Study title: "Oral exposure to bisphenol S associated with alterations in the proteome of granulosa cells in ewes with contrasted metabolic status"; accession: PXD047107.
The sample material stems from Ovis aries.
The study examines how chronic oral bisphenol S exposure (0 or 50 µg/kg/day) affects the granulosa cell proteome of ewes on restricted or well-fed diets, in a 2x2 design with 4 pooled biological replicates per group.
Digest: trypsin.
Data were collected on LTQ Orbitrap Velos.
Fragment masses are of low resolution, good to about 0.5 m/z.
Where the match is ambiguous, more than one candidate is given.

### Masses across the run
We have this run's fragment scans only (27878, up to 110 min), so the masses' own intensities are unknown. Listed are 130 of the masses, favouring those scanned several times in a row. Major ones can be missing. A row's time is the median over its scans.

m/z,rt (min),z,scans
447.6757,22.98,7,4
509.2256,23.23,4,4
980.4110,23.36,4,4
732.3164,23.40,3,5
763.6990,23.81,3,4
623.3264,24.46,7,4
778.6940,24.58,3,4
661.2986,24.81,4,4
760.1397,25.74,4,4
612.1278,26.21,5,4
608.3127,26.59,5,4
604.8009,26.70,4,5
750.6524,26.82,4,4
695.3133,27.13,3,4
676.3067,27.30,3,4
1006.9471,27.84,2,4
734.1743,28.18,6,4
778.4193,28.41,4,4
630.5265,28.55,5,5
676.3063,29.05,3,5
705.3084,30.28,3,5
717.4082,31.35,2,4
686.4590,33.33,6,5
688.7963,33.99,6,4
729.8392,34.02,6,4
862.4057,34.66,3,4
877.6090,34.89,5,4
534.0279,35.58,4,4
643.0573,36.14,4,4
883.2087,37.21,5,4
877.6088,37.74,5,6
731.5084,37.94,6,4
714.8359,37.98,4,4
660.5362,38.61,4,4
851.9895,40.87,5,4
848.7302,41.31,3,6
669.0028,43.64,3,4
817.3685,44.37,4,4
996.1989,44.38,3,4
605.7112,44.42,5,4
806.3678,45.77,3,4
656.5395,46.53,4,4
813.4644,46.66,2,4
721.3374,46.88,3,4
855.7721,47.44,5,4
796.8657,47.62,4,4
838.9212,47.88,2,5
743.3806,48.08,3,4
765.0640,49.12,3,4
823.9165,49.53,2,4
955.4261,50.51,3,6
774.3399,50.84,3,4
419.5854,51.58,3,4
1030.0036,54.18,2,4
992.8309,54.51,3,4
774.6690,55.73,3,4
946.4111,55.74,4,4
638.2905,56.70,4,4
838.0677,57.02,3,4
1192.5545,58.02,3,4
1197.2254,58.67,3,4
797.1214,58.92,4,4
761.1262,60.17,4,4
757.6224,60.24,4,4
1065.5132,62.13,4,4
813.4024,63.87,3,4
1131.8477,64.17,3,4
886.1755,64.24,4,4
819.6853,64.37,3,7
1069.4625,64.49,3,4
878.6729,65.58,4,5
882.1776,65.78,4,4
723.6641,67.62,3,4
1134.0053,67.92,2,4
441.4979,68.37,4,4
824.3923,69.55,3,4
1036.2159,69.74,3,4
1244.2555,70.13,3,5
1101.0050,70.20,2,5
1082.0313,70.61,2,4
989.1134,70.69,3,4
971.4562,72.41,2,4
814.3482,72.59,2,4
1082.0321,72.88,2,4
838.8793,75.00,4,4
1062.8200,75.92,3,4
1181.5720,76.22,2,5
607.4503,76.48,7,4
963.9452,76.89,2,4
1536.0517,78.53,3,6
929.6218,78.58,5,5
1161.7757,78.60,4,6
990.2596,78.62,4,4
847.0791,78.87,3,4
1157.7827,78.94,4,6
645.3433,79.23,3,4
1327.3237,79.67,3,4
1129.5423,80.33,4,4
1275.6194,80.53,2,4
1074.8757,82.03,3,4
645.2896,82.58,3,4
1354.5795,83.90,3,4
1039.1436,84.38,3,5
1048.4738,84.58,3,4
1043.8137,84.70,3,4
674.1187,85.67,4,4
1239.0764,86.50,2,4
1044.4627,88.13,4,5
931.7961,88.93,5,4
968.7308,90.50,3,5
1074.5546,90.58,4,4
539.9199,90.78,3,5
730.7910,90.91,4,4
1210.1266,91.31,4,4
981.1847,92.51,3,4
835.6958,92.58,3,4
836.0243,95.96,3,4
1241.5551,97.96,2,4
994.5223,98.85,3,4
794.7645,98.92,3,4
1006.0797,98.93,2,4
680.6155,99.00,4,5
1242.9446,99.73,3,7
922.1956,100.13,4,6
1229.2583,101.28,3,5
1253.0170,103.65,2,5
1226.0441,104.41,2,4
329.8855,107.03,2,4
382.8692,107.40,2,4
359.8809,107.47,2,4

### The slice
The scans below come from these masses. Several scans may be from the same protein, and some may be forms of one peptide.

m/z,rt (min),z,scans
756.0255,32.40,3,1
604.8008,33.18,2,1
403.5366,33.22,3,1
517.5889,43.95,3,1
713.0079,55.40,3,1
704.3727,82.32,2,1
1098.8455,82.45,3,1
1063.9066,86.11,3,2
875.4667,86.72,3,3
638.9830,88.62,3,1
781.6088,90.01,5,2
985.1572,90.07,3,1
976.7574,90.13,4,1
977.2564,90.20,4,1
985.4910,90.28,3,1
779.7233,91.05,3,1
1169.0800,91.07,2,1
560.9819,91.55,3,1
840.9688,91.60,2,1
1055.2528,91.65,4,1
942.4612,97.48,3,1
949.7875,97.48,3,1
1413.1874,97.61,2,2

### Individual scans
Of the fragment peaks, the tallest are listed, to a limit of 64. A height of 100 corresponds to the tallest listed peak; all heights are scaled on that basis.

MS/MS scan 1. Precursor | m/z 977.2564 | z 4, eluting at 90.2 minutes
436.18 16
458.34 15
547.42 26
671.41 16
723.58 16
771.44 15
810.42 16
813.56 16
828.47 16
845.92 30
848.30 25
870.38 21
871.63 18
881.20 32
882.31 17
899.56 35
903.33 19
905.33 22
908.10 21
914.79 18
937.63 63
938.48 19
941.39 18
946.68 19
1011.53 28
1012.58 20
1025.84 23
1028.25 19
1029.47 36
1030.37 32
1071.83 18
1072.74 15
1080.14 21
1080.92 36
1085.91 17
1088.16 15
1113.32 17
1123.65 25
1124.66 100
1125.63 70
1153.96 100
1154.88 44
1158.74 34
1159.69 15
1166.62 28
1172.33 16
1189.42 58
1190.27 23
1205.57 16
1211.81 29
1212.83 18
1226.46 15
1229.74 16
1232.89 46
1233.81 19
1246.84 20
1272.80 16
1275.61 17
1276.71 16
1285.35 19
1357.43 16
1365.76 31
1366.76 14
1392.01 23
Hits: {"ADIFLHENALSTQSAFTLAIAAYALSLGDKSHPQFR via the M+2 peak": "80%", "ADIFLHEN(+0.98)ALSTQSAFTLAIAAYALSLGDKSHPQFR via the M+1 peak": "10%"}
The 1 Da shift has two readings: isotope or deamidation.
Ion assignments (top candidate): 547.42 y4 | 771.44 y6 | 899.56 y7 | 881.20 y16++ | 937.63 y17++ | 1029.47 y19++ | 1080.14 y20++ | 1153.96 y21++ | 1189.42 y22++ | 1232.89 y23++ | 1011.53 b9 | 1124.66 b10 | 1211.81 b11 | 1012.58 b9 M+1 | 1125.63 b10 M+1 | 1212.83 b11 M+1

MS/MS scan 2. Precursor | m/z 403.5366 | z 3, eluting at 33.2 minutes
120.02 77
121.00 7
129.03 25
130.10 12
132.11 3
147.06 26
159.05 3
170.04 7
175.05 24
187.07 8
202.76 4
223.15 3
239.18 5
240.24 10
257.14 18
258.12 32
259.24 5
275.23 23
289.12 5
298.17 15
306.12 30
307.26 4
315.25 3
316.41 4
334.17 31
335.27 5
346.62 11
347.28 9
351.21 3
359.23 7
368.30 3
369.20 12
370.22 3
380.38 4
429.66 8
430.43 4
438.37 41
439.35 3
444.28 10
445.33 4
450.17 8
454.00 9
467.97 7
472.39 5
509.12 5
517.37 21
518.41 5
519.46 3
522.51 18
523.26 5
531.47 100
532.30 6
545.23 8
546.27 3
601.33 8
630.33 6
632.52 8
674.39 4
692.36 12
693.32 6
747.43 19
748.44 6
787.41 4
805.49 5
Hits: {"FWKDDLEQK": "99%"}
Ion assignments: 147.06 y1 | 275.23 y2 | 517.37 y4 | 632.52 y5 | 747.43 y6 | 438.37 y7++ | 531.47 y8++ | 334.17 b2 | 692.36 b5 | 346.62 b5++ | 805.49 b6 | 257.14 y2-H2O | 444.28 b3-H2O | 674.39 b5-H2O | 787.41 b6-H2O | 306.12 a2 | 120.02 F immonium | 159.05 W immonium | 518.41 y4 M+1 | 693.32 b5 M+1 | 748.44 y6 M+1

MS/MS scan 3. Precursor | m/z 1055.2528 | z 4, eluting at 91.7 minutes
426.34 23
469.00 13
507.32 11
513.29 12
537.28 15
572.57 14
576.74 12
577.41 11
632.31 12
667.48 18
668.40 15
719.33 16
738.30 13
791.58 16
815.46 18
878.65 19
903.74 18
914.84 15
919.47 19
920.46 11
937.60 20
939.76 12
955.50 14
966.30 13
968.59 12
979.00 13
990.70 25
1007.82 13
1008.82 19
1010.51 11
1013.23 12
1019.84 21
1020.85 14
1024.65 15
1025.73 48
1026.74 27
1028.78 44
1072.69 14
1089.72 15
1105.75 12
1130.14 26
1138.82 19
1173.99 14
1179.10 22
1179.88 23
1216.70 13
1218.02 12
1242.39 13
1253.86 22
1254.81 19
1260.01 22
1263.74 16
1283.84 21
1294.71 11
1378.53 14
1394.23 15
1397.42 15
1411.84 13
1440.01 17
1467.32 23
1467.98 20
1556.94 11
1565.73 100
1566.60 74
Hits: {"GNAEAELM(+15.99)SAVPVFYVYHYLEAGHNWDIFSTNSLTQK": "90%"}
Ion assignments: 791.58 y7 | 878.65 y8 | 1025.73 y9 | 1138.82 y10 | 1253.86 y11 | 1440.01 y12 | 1467.32 y24++ | 1565.73 y26++ | 1216.70 y31+++ | 919.47 b9 | 990.70 b10 | 1089.72 b11 | 426.34 b5-NH3 | 667.48 b7-H2O | 815.46 b8-NH3 | 920.46 b9 M+1 | 1026.74 y9 M+1 | 1254.81 y11 M+1

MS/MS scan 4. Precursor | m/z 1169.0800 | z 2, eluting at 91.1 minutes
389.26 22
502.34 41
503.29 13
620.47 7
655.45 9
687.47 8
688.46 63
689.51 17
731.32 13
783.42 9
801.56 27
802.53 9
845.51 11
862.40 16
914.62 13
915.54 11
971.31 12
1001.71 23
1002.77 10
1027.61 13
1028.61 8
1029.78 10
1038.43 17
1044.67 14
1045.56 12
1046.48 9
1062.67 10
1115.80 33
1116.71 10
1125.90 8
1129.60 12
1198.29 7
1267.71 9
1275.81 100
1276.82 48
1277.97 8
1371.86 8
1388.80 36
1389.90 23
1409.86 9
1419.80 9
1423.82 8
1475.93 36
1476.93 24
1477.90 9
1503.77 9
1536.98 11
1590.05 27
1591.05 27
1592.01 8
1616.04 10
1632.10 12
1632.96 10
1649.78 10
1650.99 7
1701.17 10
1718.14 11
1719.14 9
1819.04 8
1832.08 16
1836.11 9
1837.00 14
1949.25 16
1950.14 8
Hits: {"YVDQNQNSIC(+57.02)NSLLWLLEK": "99%"}
Ion assignments: 389.26 y3 | 502.34 y4 | 688.46 y5 | 801.56 y6 | 914.62 y7 | 1001.71 y8 | 1115.80 y9 | 1275.81 y10 | 1388.80 y11 | 1475.93 y12 | 1590.05 y13 | 1718.14 y14 | 1832.08 y15 | 1038.43 y17++ | 620.47 b5 | 862.40 b7 | 1062.67 b9 | 1423.82 b12 | 1536.98 b13 | 1649.78 b14 | 1836.11 b15 | 1949.25 b16 | 1371.86 y11-NH3 | 731.32 b6-NH3 | 845.51 b7-NH3 | 1044.67 b9-H2O | 1819.04 b15-NH3 | 503.29 y4 M+1 | 689.51 y5 M+1 | 802.53 y6 M+1 | 1002.77 y8 M+1 | 1116.71 y9 M+1 | 1276.82 y10 M+1 | 1389.90 y11 M+1 | 1476.93 y12 M+1 | 1591.05 y13 M+1 | 1719.14 y14 M+1 | 1950.14 b16 M+1

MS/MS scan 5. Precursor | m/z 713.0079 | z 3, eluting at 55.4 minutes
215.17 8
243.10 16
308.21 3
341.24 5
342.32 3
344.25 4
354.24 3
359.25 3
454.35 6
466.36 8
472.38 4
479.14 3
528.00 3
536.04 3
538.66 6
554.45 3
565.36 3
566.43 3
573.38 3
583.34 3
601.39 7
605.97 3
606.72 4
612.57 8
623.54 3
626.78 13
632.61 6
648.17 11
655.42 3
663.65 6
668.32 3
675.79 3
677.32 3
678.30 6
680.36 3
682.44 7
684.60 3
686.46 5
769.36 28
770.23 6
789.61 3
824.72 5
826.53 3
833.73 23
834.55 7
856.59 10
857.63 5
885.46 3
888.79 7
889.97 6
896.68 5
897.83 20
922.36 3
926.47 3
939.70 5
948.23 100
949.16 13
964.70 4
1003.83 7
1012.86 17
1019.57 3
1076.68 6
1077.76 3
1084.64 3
Hits: {"IETQEIEAFGYSSSEYKR": "99%"}
Ion assignments: 466.36 y3 | 682.44 y5 | 856.59 y7 | 1019.57 y8 | 1076.68 y9 | 612.57 y10++ | 648.17 y11++ | 833.73 y14++ | 897.83 y15++ | 948.23 y16++ | 1012.86 y17++ | 243.10 b2 | 344.25 b3 | 472.38 b4 | 601.39 b5 | 454.35 b4-H2O | 583.34 b5-H2O | 215.17 a2 | 769.36 y6 or y13++ | 857.63 y7 M+1 | 1077.76 y9 M+1

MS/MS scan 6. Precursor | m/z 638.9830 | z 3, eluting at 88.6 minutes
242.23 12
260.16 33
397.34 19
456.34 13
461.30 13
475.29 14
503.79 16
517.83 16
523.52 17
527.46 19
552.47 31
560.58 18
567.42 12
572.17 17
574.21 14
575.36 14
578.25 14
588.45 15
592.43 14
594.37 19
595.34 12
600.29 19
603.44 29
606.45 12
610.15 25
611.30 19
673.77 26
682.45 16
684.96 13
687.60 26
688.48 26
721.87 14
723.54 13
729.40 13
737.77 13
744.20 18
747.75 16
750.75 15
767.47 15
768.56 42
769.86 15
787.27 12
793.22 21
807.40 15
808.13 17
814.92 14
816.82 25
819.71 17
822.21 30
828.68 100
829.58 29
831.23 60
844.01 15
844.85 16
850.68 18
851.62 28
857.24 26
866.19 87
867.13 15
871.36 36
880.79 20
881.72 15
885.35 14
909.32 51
Hits: {"ALVEQVDQLLTDYEIK with a calcium ion in place of two protons (+37.947 Da) (unlocalised)": "90%"}
Ion assignments: 260.16 y2 | 552.47 y4 | 768.56 y6 | 866.19 y14++ | 461.30 b8++ | 517.83 b9++ | 682.45 b12++ | 828.68 b14++ | 242.23 y2-H2O

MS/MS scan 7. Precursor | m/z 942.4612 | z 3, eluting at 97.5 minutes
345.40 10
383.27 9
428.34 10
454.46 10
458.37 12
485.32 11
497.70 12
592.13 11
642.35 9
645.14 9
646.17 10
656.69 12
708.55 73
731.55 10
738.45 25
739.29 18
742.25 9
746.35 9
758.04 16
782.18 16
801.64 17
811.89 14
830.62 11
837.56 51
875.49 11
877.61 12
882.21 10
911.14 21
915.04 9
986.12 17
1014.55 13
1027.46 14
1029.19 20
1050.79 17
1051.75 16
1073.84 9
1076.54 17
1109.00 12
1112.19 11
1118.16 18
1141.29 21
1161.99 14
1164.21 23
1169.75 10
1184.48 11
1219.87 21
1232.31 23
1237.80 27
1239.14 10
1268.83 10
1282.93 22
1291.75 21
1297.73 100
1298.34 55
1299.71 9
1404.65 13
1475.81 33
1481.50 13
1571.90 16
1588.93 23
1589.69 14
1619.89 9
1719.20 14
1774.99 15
Hits: {"YGGGFYSTQDTINAIEGLTEYSLLGR": "90%"}
Ion assignments: 345.40 y3 | 458.37 y4 | 708.55 y6 | 837.56 y7 | 1051.75 y9 | 1237.80 y11 | 875.49 y16++ | 1076.54 b10 | 1404.65 b13 | 1475.81 b14 | 738.45 b14++ | 1588.93 b15 | 1774.99 b17 | 1141.29 b21++ | 1297.73 b24++ | 986.12 b19-H2O++ | 1050.79 b20-H2O++ | 1232.31 b23-H2O++

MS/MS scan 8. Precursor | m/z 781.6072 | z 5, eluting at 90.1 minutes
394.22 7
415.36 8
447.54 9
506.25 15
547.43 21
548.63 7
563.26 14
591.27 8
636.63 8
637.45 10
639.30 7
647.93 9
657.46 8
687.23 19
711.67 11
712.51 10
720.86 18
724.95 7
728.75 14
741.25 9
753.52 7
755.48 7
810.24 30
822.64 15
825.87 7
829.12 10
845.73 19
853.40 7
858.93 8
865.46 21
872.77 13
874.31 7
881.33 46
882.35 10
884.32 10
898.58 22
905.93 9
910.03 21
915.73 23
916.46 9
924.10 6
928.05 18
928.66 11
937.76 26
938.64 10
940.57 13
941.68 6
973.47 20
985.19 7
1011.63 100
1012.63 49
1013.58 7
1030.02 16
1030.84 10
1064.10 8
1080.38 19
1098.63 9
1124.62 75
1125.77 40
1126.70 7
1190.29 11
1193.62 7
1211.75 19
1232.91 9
Hits: {"ADIFLHENALSTQSAFTLAIAAYALSLGDKSHPQFR": "90%"}
Ion assignments: 547.43 y4 | 636.63 y11++ | 810.24 y14++ | 845.73 y15++ | 881.33 y16++ | 937.76 y17++ | 973.47 y18++ | 1030.02 y19++ | 1080.38 y20++ | 1232.91 y23++ | 940.57 b8 | 1011.63 b9 | 1124.62 b10 | 1211.75 b11 | 924.10 b17++ | 753.52 y6-H2O | 1193.62 b11-H2O | 720.86 y20+++ or b13++ | 941.68 b8 M+1 | 1012.63 b9 M+1 | 1125.77 b10 M+1

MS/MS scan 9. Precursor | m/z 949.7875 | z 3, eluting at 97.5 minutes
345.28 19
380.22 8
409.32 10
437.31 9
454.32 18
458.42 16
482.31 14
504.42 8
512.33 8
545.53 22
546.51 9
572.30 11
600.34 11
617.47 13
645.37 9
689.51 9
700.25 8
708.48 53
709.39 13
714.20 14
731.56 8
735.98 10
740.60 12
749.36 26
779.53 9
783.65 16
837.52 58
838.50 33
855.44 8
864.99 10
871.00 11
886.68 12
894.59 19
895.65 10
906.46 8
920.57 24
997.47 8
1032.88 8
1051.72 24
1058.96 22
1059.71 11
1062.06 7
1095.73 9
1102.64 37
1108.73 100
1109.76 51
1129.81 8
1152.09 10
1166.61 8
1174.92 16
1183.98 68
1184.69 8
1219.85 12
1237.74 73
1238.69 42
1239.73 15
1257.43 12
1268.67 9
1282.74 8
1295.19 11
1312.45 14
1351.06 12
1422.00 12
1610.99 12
Hits: unassigned

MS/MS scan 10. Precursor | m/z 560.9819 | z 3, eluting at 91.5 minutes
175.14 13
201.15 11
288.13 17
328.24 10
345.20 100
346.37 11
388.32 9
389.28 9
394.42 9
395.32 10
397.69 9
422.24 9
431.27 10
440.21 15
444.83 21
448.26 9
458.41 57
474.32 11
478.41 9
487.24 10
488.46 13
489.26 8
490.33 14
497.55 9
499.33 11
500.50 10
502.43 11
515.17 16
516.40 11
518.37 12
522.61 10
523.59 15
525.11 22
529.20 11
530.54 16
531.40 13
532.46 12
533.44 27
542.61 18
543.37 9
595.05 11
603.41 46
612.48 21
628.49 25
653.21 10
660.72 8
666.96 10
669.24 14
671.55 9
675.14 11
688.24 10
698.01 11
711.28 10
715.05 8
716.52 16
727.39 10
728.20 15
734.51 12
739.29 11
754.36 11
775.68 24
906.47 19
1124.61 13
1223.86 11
Hits: {"ENTLYLTAFAVIGIR": "99%"}
Ion assignments: 175.14 y1 | 288.13 y2 | 458.41 y4 | 628.49 y6 | 775.68 y7 | 388.32 y7++ | 474.32 y9++ | 1223.86 y11 | 734.51 b6 | 906.47 b8 | 1124.61 b10 | 444.83 b8-H2O++ | 328.24 y3-NH3 or b3-NH3 | 345.20 b3 or y3 | 612.48 b11++ or y11++ | 669.24 y12++ or b12++

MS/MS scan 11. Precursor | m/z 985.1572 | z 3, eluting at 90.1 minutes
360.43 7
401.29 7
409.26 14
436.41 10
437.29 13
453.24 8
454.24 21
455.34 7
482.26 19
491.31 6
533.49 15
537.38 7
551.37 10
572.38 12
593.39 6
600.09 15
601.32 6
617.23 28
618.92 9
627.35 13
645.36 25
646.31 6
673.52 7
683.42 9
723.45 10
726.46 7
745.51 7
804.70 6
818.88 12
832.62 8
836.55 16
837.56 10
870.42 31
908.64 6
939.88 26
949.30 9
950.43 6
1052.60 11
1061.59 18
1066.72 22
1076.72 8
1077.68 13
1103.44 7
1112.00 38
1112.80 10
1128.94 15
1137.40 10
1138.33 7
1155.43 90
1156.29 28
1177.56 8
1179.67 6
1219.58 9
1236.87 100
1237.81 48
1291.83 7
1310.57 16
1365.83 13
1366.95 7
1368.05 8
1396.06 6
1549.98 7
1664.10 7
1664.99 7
Against scan 7, this peptide measures about 128.09 Da heavier. Moved by the same mass, divided by the ion's charge: that scan's y6 to 836.55 (y7 here), y9 to 1179.67 (y10 here), y11 to 1365.83 (y12 here), y16++ to 939.88 (y17++ here).
Hits: {"YGGGFYSTQDTINAIEGLTEYSLLGRK": "99%"}
Ion assignments: 360.43 y3 | 673.52 y6 | 836.55 y7 | 1066.72 y9 | 1179.67 y10 | 618.92 y11++ | 1365.83 y12 | 683.42 y12++ | 1549.98 y14 | 1664.10 y15 | 832.62 y15++ | 593.39 y16+++ | 939.88 y17++ | 1112.00 y20++ | 1155.43 y21++ | 1310.57 y23++ | 482.26 b5 | 645.36 b6 | 1177.56 b11 | 627.35 b6-H2O | 454.24 a5 | 1236.87 y11 or y22++ | 646.31 b6 M+1 | 837.56 y7 M+1 | 1366.95 y12 M+1 | 1664.99 y15 M+1

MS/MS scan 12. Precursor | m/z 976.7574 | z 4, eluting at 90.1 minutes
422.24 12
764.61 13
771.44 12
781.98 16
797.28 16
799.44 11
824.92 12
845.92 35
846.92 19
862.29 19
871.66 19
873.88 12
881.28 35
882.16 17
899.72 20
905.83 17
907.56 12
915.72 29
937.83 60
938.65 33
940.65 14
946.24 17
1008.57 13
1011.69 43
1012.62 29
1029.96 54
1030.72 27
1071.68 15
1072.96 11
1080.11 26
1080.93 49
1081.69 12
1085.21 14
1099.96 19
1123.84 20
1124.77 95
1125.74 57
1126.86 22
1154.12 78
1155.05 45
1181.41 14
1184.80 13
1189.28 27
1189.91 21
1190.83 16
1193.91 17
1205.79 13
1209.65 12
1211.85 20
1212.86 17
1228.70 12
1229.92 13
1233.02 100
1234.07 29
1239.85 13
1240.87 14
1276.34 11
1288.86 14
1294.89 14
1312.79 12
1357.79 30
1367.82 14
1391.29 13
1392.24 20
Same neutral mass as scan 8, in a different charge state and at about the same time. The peaks in common include scan 8's b10, b11, y15++, y16++, y17++, y19++, y20++ and y23++.
Hits: {"ADIFLHENALSTQSAFTLAIAAYALSLGDKSHPQFR": "99%"}
Ion assignments: 771.44 y6 | 899.72 y7 | 1071.68 y9 | 1184.80 y10 | 845.92 y15++ | 881.28 y16++ | 937.83 y17++ | 1029.96 y19++ | 1080.11 y20++ | 1154.12 y21++ | 1189.28 y22++ | 1233.02 y23++ | 940.65 b8 | 1011.69 b9 | 1124.77 b10 | 1211.85 b11 | 1312.79 b12 | 764.61 b14++ | 873.88 b16++ | 1072.96 b20++ | 1367.82 y12-NH3 | 1294.89 b12-H2O | 1012.62 b9 M+1 | 1125.74 b10 M+1 | 1212.86 b11 M+1

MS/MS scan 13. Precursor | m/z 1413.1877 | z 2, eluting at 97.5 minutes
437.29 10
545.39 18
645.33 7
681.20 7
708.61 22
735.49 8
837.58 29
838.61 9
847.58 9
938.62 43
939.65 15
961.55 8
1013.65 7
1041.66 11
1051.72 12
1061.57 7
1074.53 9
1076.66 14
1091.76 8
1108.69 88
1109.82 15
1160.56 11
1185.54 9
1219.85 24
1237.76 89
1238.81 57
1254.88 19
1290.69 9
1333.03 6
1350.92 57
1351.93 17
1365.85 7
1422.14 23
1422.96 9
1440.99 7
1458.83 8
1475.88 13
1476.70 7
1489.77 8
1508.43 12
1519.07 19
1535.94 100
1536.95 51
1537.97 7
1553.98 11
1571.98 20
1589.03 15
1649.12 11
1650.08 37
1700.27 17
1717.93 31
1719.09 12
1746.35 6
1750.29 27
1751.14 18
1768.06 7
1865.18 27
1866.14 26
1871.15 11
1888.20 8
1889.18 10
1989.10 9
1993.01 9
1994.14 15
Same neutral mass as scan 7, at another charge and at about the same time. Shared peaks include scan 7's b10, b14, b15, y6, y7, y9 and y11.
Hits: {"YGGGFYSTQDTINAIEGLTEYSLLGR": "99%"}
Ion assignments: 545.39 y5 | 708.61 y6 | 837.58 y7 | 938.62 y8 | 1051.72 y9 | 1108.69 y10 | 1237.76 y11 | 1350.92 y12 | 1422.14 y13 | 1535.94 y14 | 1649.12 y15 | 1750.29 y16 | 1865.18 y17 | 1993.01 y18 | 645.33 b6 | 961.55 b9 | 1076.66 b10 | 1290.69 b12 | 1475.88 b14 | 1589.03 b15 | 1717.93 b16 | 1888.20 b18 | 1989.10 b19 | 1219.85 y11-H2O | 1333.03 y12-H2O | 1160.56 b11-NH3 | 1458.83 b14-NH3 | 1571.98 b15-NH3 | 838.61 y7 M+1 | 939.65 y8 M+1 | 1109.82 y10 M+1 | 1238.81 y11 M+1 | 1351.93 y12 M+1 | 1422.96 y13 M+1 | 1476.70 b14 M+1 | 1536.95 y14 M+1 | 1719.09 b16 M+1 | 1751.14 y16 M+1 | 1866.14 y17 M+1 | 1889.18 b18 M+1

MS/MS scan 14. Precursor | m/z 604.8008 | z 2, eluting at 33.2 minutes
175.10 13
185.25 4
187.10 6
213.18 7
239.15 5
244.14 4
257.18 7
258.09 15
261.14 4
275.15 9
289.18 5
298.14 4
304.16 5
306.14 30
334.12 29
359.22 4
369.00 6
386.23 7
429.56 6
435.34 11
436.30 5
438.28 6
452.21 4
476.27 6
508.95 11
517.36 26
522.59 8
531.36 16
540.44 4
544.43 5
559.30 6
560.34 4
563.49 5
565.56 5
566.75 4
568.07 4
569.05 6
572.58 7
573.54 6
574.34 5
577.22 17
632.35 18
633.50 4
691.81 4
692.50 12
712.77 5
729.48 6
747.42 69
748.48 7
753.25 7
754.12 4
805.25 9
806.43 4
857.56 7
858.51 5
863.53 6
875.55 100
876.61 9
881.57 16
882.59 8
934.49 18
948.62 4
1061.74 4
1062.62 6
The same neutral mass as scan 2, in a different charge state and at about the same time. The peaks in common include that scan's b2, b5, b6, y2, y4, y5, y6 and y8++.
Hits: {"FWKDDLEQK": "99%"}
Ion assignments: 275.15 y2 | 517.36 y4 | 632.35 y5 | 747.42 y6 | 875.55 y7 | 531.36 y8++ | 334.12 b2 | 577.22 b4 | 692.50 b5 | 805.25 b6 | 934.49 b7 | 1062.62 b8 | 257.18 y2-H2O | 258.09 y2-NH3 | 386.23 y3-H2O | 729.48 y6-H2O | 857.56 y7-H2O | 559.30 b4-H2O | 306.14 a2 | 633.50 y5 M+1 | 748.48 y6 M+1 | 806.43 b6 M+1 | 876.61 y7 M+1

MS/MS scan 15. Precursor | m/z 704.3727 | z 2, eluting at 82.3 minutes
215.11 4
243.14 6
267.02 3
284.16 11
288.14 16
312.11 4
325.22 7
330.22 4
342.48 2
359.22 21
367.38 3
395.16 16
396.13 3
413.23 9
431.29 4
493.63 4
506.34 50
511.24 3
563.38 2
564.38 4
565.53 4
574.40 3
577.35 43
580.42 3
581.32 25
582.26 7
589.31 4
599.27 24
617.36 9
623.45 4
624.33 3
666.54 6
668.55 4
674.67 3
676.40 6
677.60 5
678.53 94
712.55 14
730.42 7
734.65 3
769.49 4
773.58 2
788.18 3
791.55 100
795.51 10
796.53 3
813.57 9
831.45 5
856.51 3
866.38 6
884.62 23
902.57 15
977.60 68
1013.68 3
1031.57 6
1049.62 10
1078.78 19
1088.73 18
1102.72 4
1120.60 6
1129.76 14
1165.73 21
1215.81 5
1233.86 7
Hits: {"GGGASTWLTAFALR": "99%"}
Ion assignments: 288.14 y2 | 359.22 y3 | 506.34 y4 | 577.35 y5 | 678.53 y6 | 791.55 y7 | 977.60 y8 | 1078.78 y9 | 1165.73 y10 | 243.14 b4 | 330.22 b5 | 431.29 b6 | 617.36 b7 | 730.42 b8 | 831.45 b9 | 902.57 b10 | 1049.62 b11 | 1120.60 b12 | 1233.86 b13 | 773.58 y7-H2O | 312.11 b5-H2O | 413.23 b6-H2O | 599.27 b7-H2O | 712.55 b8-H2O | 813.57 b9-H2O | 884.62 b10-H2O | 1031.57 b11-H2O | 1102.72 b12-H2O | 1215.81 b13-H2O | 215.11 a4 | 589.31 a7

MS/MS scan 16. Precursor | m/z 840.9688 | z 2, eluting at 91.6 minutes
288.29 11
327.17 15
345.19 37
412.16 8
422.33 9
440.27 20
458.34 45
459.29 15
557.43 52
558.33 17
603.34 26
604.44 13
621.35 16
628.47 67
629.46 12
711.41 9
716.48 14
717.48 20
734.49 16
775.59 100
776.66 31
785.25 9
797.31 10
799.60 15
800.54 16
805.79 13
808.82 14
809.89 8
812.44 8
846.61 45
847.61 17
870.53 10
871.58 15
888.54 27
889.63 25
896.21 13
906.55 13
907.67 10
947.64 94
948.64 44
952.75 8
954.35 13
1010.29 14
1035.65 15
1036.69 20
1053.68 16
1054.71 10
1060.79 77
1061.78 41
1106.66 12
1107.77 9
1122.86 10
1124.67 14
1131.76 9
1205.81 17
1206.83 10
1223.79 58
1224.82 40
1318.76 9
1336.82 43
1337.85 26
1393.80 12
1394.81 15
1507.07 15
Same neutral mass as scan 10, at another charge and at about the same time. Recurring here: that scan's b6, b8, b10, y2, y6, y7 and y11.
Hits: {"ENTLYLTAFAVIGIR": "99%"}
Ion assignments: 288.29 y2 | 557.43 y5 | 628.47 y6 | 775.59 y7 | 846.61 y8 | 947.64 y9 | 1060.79 y10 | 1223.79 y11 | 345.19 b3 | 621.35 b5 | 734.49 b6 | 906.55 b8 | 1053.68 b9 | 1124.67 b10 | 1393.80 b13 | 327.17 b3-H2O | 440.27 b4-H2O | 603.34 b5-H2O | 716.48 b6-H2O | 717.48 b6-NH3 | 888.54 b8-H2O | 1035.65 b9-H2O | 1106.66 b10-H2O | 1318.76 b12-H2O | 458.34 y4 or b4 | 1336.82 y12 or b12 | 558.33 y5 M+1 | 604.44 b5-H2O M+1 | 629.46 y6 M+1 | 776.66 y7 M+1 | 847.61 y8 M+1 | 948.64 y9 M+1 | 1054.71 b9 M+1 | 1061.78 y10 M+1 | 1107.77 b10-H2O M+1 | 1224.82 y11 M+1

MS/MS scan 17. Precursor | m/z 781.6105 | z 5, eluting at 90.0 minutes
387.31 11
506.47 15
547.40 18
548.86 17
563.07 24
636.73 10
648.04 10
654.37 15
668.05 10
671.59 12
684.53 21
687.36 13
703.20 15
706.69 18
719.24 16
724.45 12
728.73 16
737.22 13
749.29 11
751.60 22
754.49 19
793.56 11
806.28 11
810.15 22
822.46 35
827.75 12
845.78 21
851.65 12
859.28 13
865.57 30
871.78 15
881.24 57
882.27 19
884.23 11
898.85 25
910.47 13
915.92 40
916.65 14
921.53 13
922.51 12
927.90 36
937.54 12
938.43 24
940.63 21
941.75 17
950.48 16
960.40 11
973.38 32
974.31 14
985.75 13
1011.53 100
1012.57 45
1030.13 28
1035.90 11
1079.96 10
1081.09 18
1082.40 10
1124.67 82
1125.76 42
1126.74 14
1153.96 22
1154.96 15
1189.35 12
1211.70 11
Same neutral mass as scan 12, at another charge and at about the same time. Shared peaks include that scan's b8, b9, b10, b11, y16++, y17++, y21++ and y22++.
Hits: {"ADIFLHENALSTQSAFTLAIAAYALSLGDKSHPQFR": "90%"}
Ion assignments: 547.40 y4 | 684.53 y5 | 810.15 y14++ | 881.24 y16++ | 937.54 y17++ | 973.38 y18++ | 1153.96 y21++ | 1189.35 y22++ | 822.46 y23+++ | 927.90 y26+++ | 940.63 b8 | 1011.53 b9 | 506.47 b9++ | 1124.67 b10 | 563.07 b10++ | 1211.70 b11 | 754.49 y6-NH3 | 1012.57 b9 M+1 | 1125.76 b10 M+1

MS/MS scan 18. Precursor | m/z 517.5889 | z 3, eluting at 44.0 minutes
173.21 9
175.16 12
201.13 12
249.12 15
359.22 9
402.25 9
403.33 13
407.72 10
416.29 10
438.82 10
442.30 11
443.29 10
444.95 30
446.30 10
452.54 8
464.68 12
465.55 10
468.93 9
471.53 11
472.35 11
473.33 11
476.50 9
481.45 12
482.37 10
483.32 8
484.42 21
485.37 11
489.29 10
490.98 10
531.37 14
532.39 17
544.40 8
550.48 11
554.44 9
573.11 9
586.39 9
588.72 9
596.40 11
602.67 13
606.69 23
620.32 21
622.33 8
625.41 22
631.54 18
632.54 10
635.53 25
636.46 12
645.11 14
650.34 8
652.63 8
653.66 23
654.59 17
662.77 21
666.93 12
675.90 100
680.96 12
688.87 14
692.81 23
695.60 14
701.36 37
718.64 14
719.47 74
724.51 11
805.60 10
Hits: {"ISTSEEVC(+71.04)SFHLK": "85%"}
Ion assignments: 544.40 y4 | 631.54 y5 | 403.33 y6++ | 625.41 y10++ | 675.90 y11++ | 719.47 y12++ | 201.13 b2 | 173.21 a2

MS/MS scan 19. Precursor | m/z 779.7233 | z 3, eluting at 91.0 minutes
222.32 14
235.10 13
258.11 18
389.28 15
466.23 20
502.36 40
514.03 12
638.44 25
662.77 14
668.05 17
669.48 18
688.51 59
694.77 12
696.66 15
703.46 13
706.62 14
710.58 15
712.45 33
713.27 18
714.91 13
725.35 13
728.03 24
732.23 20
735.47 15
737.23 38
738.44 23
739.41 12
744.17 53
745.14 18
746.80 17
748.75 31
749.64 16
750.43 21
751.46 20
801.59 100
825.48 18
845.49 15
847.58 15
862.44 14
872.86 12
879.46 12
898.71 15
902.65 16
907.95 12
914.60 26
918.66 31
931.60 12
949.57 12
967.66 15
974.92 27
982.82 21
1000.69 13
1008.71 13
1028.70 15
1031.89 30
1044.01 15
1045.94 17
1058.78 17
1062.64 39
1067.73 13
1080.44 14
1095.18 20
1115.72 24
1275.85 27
The same neutral mass as scan 4, in a different charge state and at about the same time. The peaks in common include scan 4's b9, y3, y4, y5, y6, y7, y9 and y10.
Hits: {"YVDQNQNSIC(+57.02)NSLLWLLEK": "99%"}
Ion assignments: 389.28 y3 | 502.36 y4 | 688.51 y5 | 801.59 y6 | 914.60 y7 | 1115.72 y9 | 1275.85 y10 | 638.44 y10++ | 862.44 b7 | 949.57 b8 | 1062.64 b9 | 712.45 b12++ | 825.48 b14++ | 918.66 b15++ | 974.92 b16++ | 1031.89 b17++ | 845.49 b7-NH3 | 703.46 b12-H2O++

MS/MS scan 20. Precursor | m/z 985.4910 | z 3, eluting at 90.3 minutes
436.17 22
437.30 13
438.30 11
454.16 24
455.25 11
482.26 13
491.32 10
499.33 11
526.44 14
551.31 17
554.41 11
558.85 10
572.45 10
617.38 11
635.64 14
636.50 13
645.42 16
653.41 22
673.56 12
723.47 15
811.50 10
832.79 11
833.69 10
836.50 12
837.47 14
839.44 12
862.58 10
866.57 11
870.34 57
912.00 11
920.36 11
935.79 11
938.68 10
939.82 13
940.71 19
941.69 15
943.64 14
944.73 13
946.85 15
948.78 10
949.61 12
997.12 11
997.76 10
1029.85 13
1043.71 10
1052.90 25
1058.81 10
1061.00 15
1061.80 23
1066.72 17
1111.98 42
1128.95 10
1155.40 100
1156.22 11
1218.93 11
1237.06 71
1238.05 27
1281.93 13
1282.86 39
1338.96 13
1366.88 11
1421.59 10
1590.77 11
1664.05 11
Hits: {"YGGGFYSTQDTINAIEGLTEYSLLGRK via the M+1 peak": "98%"}
Ion assignments: 673.56 y6 | 836.50 y7 | 1066.72 y9 | 1664.05 y15 | 832.79 y15++ | 939.82 y17++ | 997.12 y18++ | 1111.98 y20++ | 1155.40 y21++ | 1338.96 y24++ | 482.26 b5 | 645.42 b6 | 935.79 b18-H2O++ | 617.38 a6 | 1237.06 y22++ or y11

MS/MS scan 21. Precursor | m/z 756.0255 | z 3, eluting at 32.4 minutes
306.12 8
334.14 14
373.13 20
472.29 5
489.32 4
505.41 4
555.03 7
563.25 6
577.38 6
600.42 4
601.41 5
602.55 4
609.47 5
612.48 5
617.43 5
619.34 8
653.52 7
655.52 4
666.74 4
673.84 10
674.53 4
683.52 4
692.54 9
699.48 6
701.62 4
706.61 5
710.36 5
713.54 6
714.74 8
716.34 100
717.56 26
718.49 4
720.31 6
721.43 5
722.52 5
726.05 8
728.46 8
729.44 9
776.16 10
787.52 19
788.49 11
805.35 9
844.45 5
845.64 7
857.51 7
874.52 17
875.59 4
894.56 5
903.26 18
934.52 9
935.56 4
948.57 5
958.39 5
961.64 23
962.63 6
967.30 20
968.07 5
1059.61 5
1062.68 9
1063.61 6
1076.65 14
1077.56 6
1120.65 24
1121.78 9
Against scan 2, this peptide measures about 1057.47 Da heavier. The peaks in common include that scan's b2 and b6. Moved by the same mass, divided by the ion's charge: that scan's y7++ to 967.30 (y18++ here).
Hits: {"FWKDDLEQKDSSAPNTGTAR": "99%"}
Ion assignments: 505.41 y5 | 619.34 y6 | 716.34 y7 | 787.52 y8 | 874.52 y9 | 961.64 y10 | 1076.65 y11 | 845.64 y16++ | 903.26 y17++ | 967.30 y18++ | 334.14 b2 | 577.38 b4 | 805.35 b6 | 934.52 b7 | 1062.68 b8 | 653.52 b10++ | 776.16 b13++ | 601.41 y6-H2O | 857.51 y9-NH3 | 306.12 a2 | 788.49 y8 M+1 | 875.59 y9 M+1 | 935.56 b7 M+1 | 962.63 y10 M+1 | 1063.61 b8 M+1 | 1077.56 y11 M+1

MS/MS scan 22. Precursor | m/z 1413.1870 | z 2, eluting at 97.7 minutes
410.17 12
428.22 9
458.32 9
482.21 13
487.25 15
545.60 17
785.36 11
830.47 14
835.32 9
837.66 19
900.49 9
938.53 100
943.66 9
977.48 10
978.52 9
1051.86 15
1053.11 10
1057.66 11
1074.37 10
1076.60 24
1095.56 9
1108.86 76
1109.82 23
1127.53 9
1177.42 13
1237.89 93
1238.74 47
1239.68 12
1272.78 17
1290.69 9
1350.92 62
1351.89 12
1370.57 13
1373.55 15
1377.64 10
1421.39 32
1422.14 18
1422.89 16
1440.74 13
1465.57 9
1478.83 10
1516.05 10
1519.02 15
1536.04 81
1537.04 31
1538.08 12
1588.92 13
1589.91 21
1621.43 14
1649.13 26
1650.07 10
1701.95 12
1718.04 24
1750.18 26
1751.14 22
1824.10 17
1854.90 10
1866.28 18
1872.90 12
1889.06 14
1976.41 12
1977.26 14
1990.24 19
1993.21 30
Same precursor as scan 13 and at about the same time. Recurring here: scan 13's y9, y10, y11, y12, y14, y15, y16 and y18.
Hits: {"YGGGFYSTQDTINAIEGLTEYSLLGR": "99%"}
Ion assignments: 545.60 y5 | 837.66 y7 | 938.53 y8 | 1051.86 y9 | 1108.86 y10 | 1237.89 y11 | 1350.92 y12 | 1536.04 y14 | 1649.13 y15 | 1750.18 y16 | 1993.21 y18 | 1076.60 b10 | 1290.69 b12 | 1588.92 b15 | 1718.04 b16 | 1519.02 y14-NH3 | 943.66 b9-H2O | 1272.78 b12-H2O | 1109.82 y10 M+1 | 1238.74 y11 M+1 | 1351.89 y12 M+1 | 1537.04 y14 M+1 | 1650.07 y15 M+1 | 1751.14 y16 M+1

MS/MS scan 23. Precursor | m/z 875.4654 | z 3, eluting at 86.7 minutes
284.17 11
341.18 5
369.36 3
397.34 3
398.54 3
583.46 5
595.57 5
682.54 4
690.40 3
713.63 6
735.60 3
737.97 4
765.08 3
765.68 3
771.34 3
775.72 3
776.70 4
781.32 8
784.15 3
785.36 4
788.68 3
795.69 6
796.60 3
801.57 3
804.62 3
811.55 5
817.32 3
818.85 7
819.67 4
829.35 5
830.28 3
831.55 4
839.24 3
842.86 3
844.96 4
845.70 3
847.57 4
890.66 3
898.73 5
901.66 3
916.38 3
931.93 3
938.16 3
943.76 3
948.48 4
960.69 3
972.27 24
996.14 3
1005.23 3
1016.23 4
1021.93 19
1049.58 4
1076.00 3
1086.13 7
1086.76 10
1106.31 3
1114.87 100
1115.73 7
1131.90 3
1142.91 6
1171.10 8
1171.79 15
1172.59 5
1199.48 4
Hits: {"GLLIGEVM(+15.99)SAVLSEEGIDSLTHLPK": "99%"}
Ion assignments: 595.57 y5 | 795.69 y7 | 713.63 y13++ | 972.27 y18++ | 1021.93 y19++ | 1086.13 y20++ | 1114.87 y21++ | 781.32 y22+++ | 284.17 b3 | 397.34 b4 | 583.46 b6 | 682.54 b7 | 1086.76 b11 | 796.60 y7 M+1

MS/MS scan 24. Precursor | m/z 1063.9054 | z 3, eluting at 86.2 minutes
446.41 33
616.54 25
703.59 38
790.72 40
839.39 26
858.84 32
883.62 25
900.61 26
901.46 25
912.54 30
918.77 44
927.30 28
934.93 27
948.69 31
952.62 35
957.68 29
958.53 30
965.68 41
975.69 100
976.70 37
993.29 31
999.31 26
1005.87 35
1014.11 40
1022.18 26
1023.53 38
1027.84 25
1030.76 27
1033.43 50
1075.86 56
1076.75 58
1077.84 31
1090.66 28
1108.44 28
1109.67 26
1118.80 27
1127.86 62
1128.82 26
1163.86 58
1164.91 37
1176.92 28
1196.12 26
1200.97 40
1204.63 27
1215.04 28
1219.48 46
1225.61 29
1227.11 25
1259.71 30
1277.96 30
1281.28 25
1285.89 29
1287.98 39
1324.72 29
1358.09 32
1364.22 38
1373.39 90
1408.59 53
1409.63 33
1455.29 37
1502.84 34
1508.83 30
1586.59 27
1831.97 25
Hits: {"YFLGRPIEVPLSDDLVVLSTGQSSGLATVR": "90%"}
Ion assignments: 446.41 y4 | 616.54 y6 | 703.59 y7 | 790.72 y8 | 918.77 y9 | 975.69 y10 | 1076.75 y11 | 1163.86 y12 | 1075.86 b9 | 1285.89 b11 | 858.84 b15++ | 1014.11 b18++ | 1108.44 b20++ | 1200.97 b22++ | 1287.98 b24++ | 1408.59 b27++ | 1127.86 b21-H2O++ | 900.61 y9-H2O or y18-H2O++ | 948.69 b17-H2O++ or a8 | 957.68 b17++ or y10-H2O | 1077.84 y11 M+1 | 1164.91 y12 M+1

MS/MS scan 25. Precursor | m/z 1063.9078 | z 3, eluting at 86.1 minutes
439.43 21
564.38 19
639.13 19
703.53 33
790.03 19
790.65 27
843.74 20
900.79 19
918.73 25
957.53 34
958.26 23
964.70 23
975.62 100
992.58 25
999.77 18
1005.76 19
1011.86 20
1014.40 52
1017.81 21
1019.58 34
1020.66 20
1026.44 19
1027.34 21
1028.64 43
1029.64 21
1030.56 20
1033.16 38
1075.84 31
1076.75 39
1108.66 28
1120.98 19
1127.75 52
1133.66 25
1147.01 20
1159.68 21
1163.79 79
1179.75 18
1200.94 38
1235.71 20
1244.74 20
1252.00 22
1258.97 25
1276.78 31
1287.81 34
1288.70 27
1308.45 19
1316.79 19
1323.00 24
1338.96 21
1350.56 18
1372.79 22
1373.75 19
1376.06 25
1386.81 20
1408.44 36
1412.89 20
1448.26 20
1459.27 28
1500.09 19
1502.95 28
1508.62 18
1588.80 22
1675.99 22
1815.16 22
The same precursor as scan 24 and at about the same time. The peaks in common include that scan's b24++, b27++, y7, y8, y9, y10, y11 and y12.
Hits: {"YFLGRPIEVPLSDDLVVLSTGQSSGLATVR": "90%"}
Ion assignments: 703.53 y7 | 790.65 y8 | 918.73 y9 | 975.62 y10 | 1076.75 y11 | 1163.79 y12 | 1276.78 y13 | 639.13 y13++ | 1376.06 y14 | 1075.84 b9 | 1815.16 b16 | 957.53 b17++ | 1014.40 b18++ | 1200.94 b22++ | 1287.81 b24++ | 1408.44 b27++ | 1459.27 b28++ | 1508.62 b29++ | 1127.75 b21-H2O++ | 900.79 y18-H2O++ or y9-H2O | 1372.79 b12 or b26++

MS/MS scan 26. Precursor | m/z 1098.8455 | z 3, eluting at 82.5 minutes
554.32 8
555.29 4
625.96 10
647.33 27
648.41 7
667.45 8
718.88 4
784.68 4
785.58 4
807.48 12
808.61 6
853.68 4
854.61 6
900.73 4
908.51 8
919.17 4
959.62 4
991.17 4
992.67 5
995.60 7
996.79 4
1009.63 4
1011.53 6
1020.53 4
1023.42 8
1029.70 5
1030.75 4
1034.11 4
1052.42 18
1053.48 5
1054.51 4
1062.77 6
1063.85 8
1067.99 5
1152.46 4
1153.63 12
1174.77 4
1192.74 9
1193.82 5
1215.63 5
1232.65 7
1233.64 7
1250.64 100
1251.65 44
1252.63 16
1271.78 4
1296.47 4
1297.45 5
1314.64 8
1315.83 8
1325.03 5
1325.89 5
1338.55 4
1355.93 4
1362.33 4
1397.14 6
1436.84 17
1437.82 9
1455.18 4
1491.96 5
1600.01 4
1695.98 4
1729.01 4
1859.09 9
Hits: {"IKYVYPLDSSTWIEYWPTGSTC(+57.02)PSC(+57.02)QR": "90%"}
Ion assignments: 647.33 y5 | 807.48 y6 | 908.51 y7 | 995.60 y8 | 1052.42 y9 | 1153.63 y10 | 1250.64 y11 | 625.96 y11++ | 1314.64 y22++ | 667.45 b5 | 992.67 b8 | 1695.98 b14 | 1859.09 b15 | 1023.42 b16++ | 1232.65 y11-H2O | 648.41 y5 M+1 | 808.61 y6 M+1 | 996.79 y8 M+1 | 1053.48 y9 M+1 | 1251.65 y11 M+1

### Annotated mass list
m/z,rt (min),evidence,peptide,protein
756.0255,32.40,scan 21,FWKDDLEQKDSSAPNTGTAR,Complement C5 (A0AC11CZJ3)
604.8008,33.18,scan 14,FWKDDLEQK,Complement C5 (A0AC11CZJ3)
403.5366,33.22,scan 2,FWKDDLEQK,Complement C5 (A0AC11CZJ3)
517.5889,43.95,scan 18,ISTSEEVC(+71.04)SFHLK,Complement C5 (A0AC11CZJ3)
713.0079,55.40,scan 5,IETQEIEAFGYSSSEYKR,Complement C5 (A0AC11CZJ3)
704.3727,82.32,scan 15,GGGASTWLTAFALR,Complement C5 (A0AC11CZJ3)
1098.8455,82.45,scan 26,IKYVYPLDSSTWIEYWPTGSTC(+57.02)PSC(+57.02)QR,Complement C5 (A0AC11CZJ3)
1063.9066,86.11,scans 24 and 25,YFLGRPIEVPLSDDLVVLSTGQSSGLATVR,Complement C5 (A0AC11CZJ3)
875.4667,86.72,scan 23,GLLIGEVM(+15.99)SAVLSEEGIDSLTHLPK,Complement C5 (A0AC11CZJ3)
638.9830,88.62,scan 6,"ALVEQVDQLLTDYEIK plus a calcium ion in place of two protons (+37.947 Da), site not determined",Complement C5 (A0AC11CZJ3)
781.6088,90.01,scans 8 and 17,ADIFLHENALSTQSAFTLAIAAYALSLGDKSHPQFR,Complement C5 (A0AC11CZJ3)
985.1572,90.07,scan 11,YGGGFYSTQDTINAIEGLTEYSLLGRK,Complement C5 (A0AC11CZJ3)
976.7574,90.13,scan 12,ADIFLHENALSTQSAFTLAIAAYALSLGDKSHPQFR,Complement C5 (A0AC11CZJ3)
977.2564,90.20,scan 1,ADIFLHENALSTQSAFTLAIAAYALSLGDKSHPQFR via the M+2 peak (uncertain),Complement C5 (A0AC11CZJ3)
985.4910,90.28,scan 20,YGGGFYSTQDTINAIEGLTEYSLLGRK via the M+1 peak,Complement C5 (A0AC11CZJ3)
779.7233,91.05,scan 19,YVDQNQNSIC(+57.02)NSLLWLLEK,Complement C5 (A0AC11CZJ3)
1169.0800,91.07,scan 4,YVDQNQNSIC(+57.02)NSLLWLLEK,Complement C5 (A0AC11CZJ3)
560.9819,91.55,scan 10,ENTLYLTAFAVIGIR,Complement C5 (A0AC11CZJ3)
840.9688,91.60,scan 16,ENTLYLTAFAVIGIR,Complement C5 (A0AC11CZJ3)
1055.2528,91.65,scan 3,GNAEAELM(+15.99)SAVPVFYVYHYLEAGHNWDIFSTNSLTQK,Complement C5 (A0AC11CZJ3)
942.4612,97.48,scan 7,YGGGFYSTQDTINAIEGLTEYSLLGR,Complement C5 (A0AC11CZJ3)
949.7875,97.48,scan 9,no label,-
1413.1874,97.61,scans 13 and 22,YGGGFYSTQDTINAIEGLTEYSLLGR,Complement C5 (A0AC11CZJ3)

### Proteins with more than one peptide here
- Scans 1, 2, 3, 4, 5, 6, 7, 8, 10, 11, 12, 13, 14, 15, 16, 17, 18, 19, 20, 21, 22, 23, 24, 25 and 26: 15 peptides of Complement C5 (C5, A0AC11CZJ3). These scans cover residues 981-1042, 1071-1084, 1092-1110, 1139-1153, 1171-1206, 1227-1246, 1280-1306, 1332-1361, 1369-1399, 1439-1454 and 1631-1657 of its 1677 residues.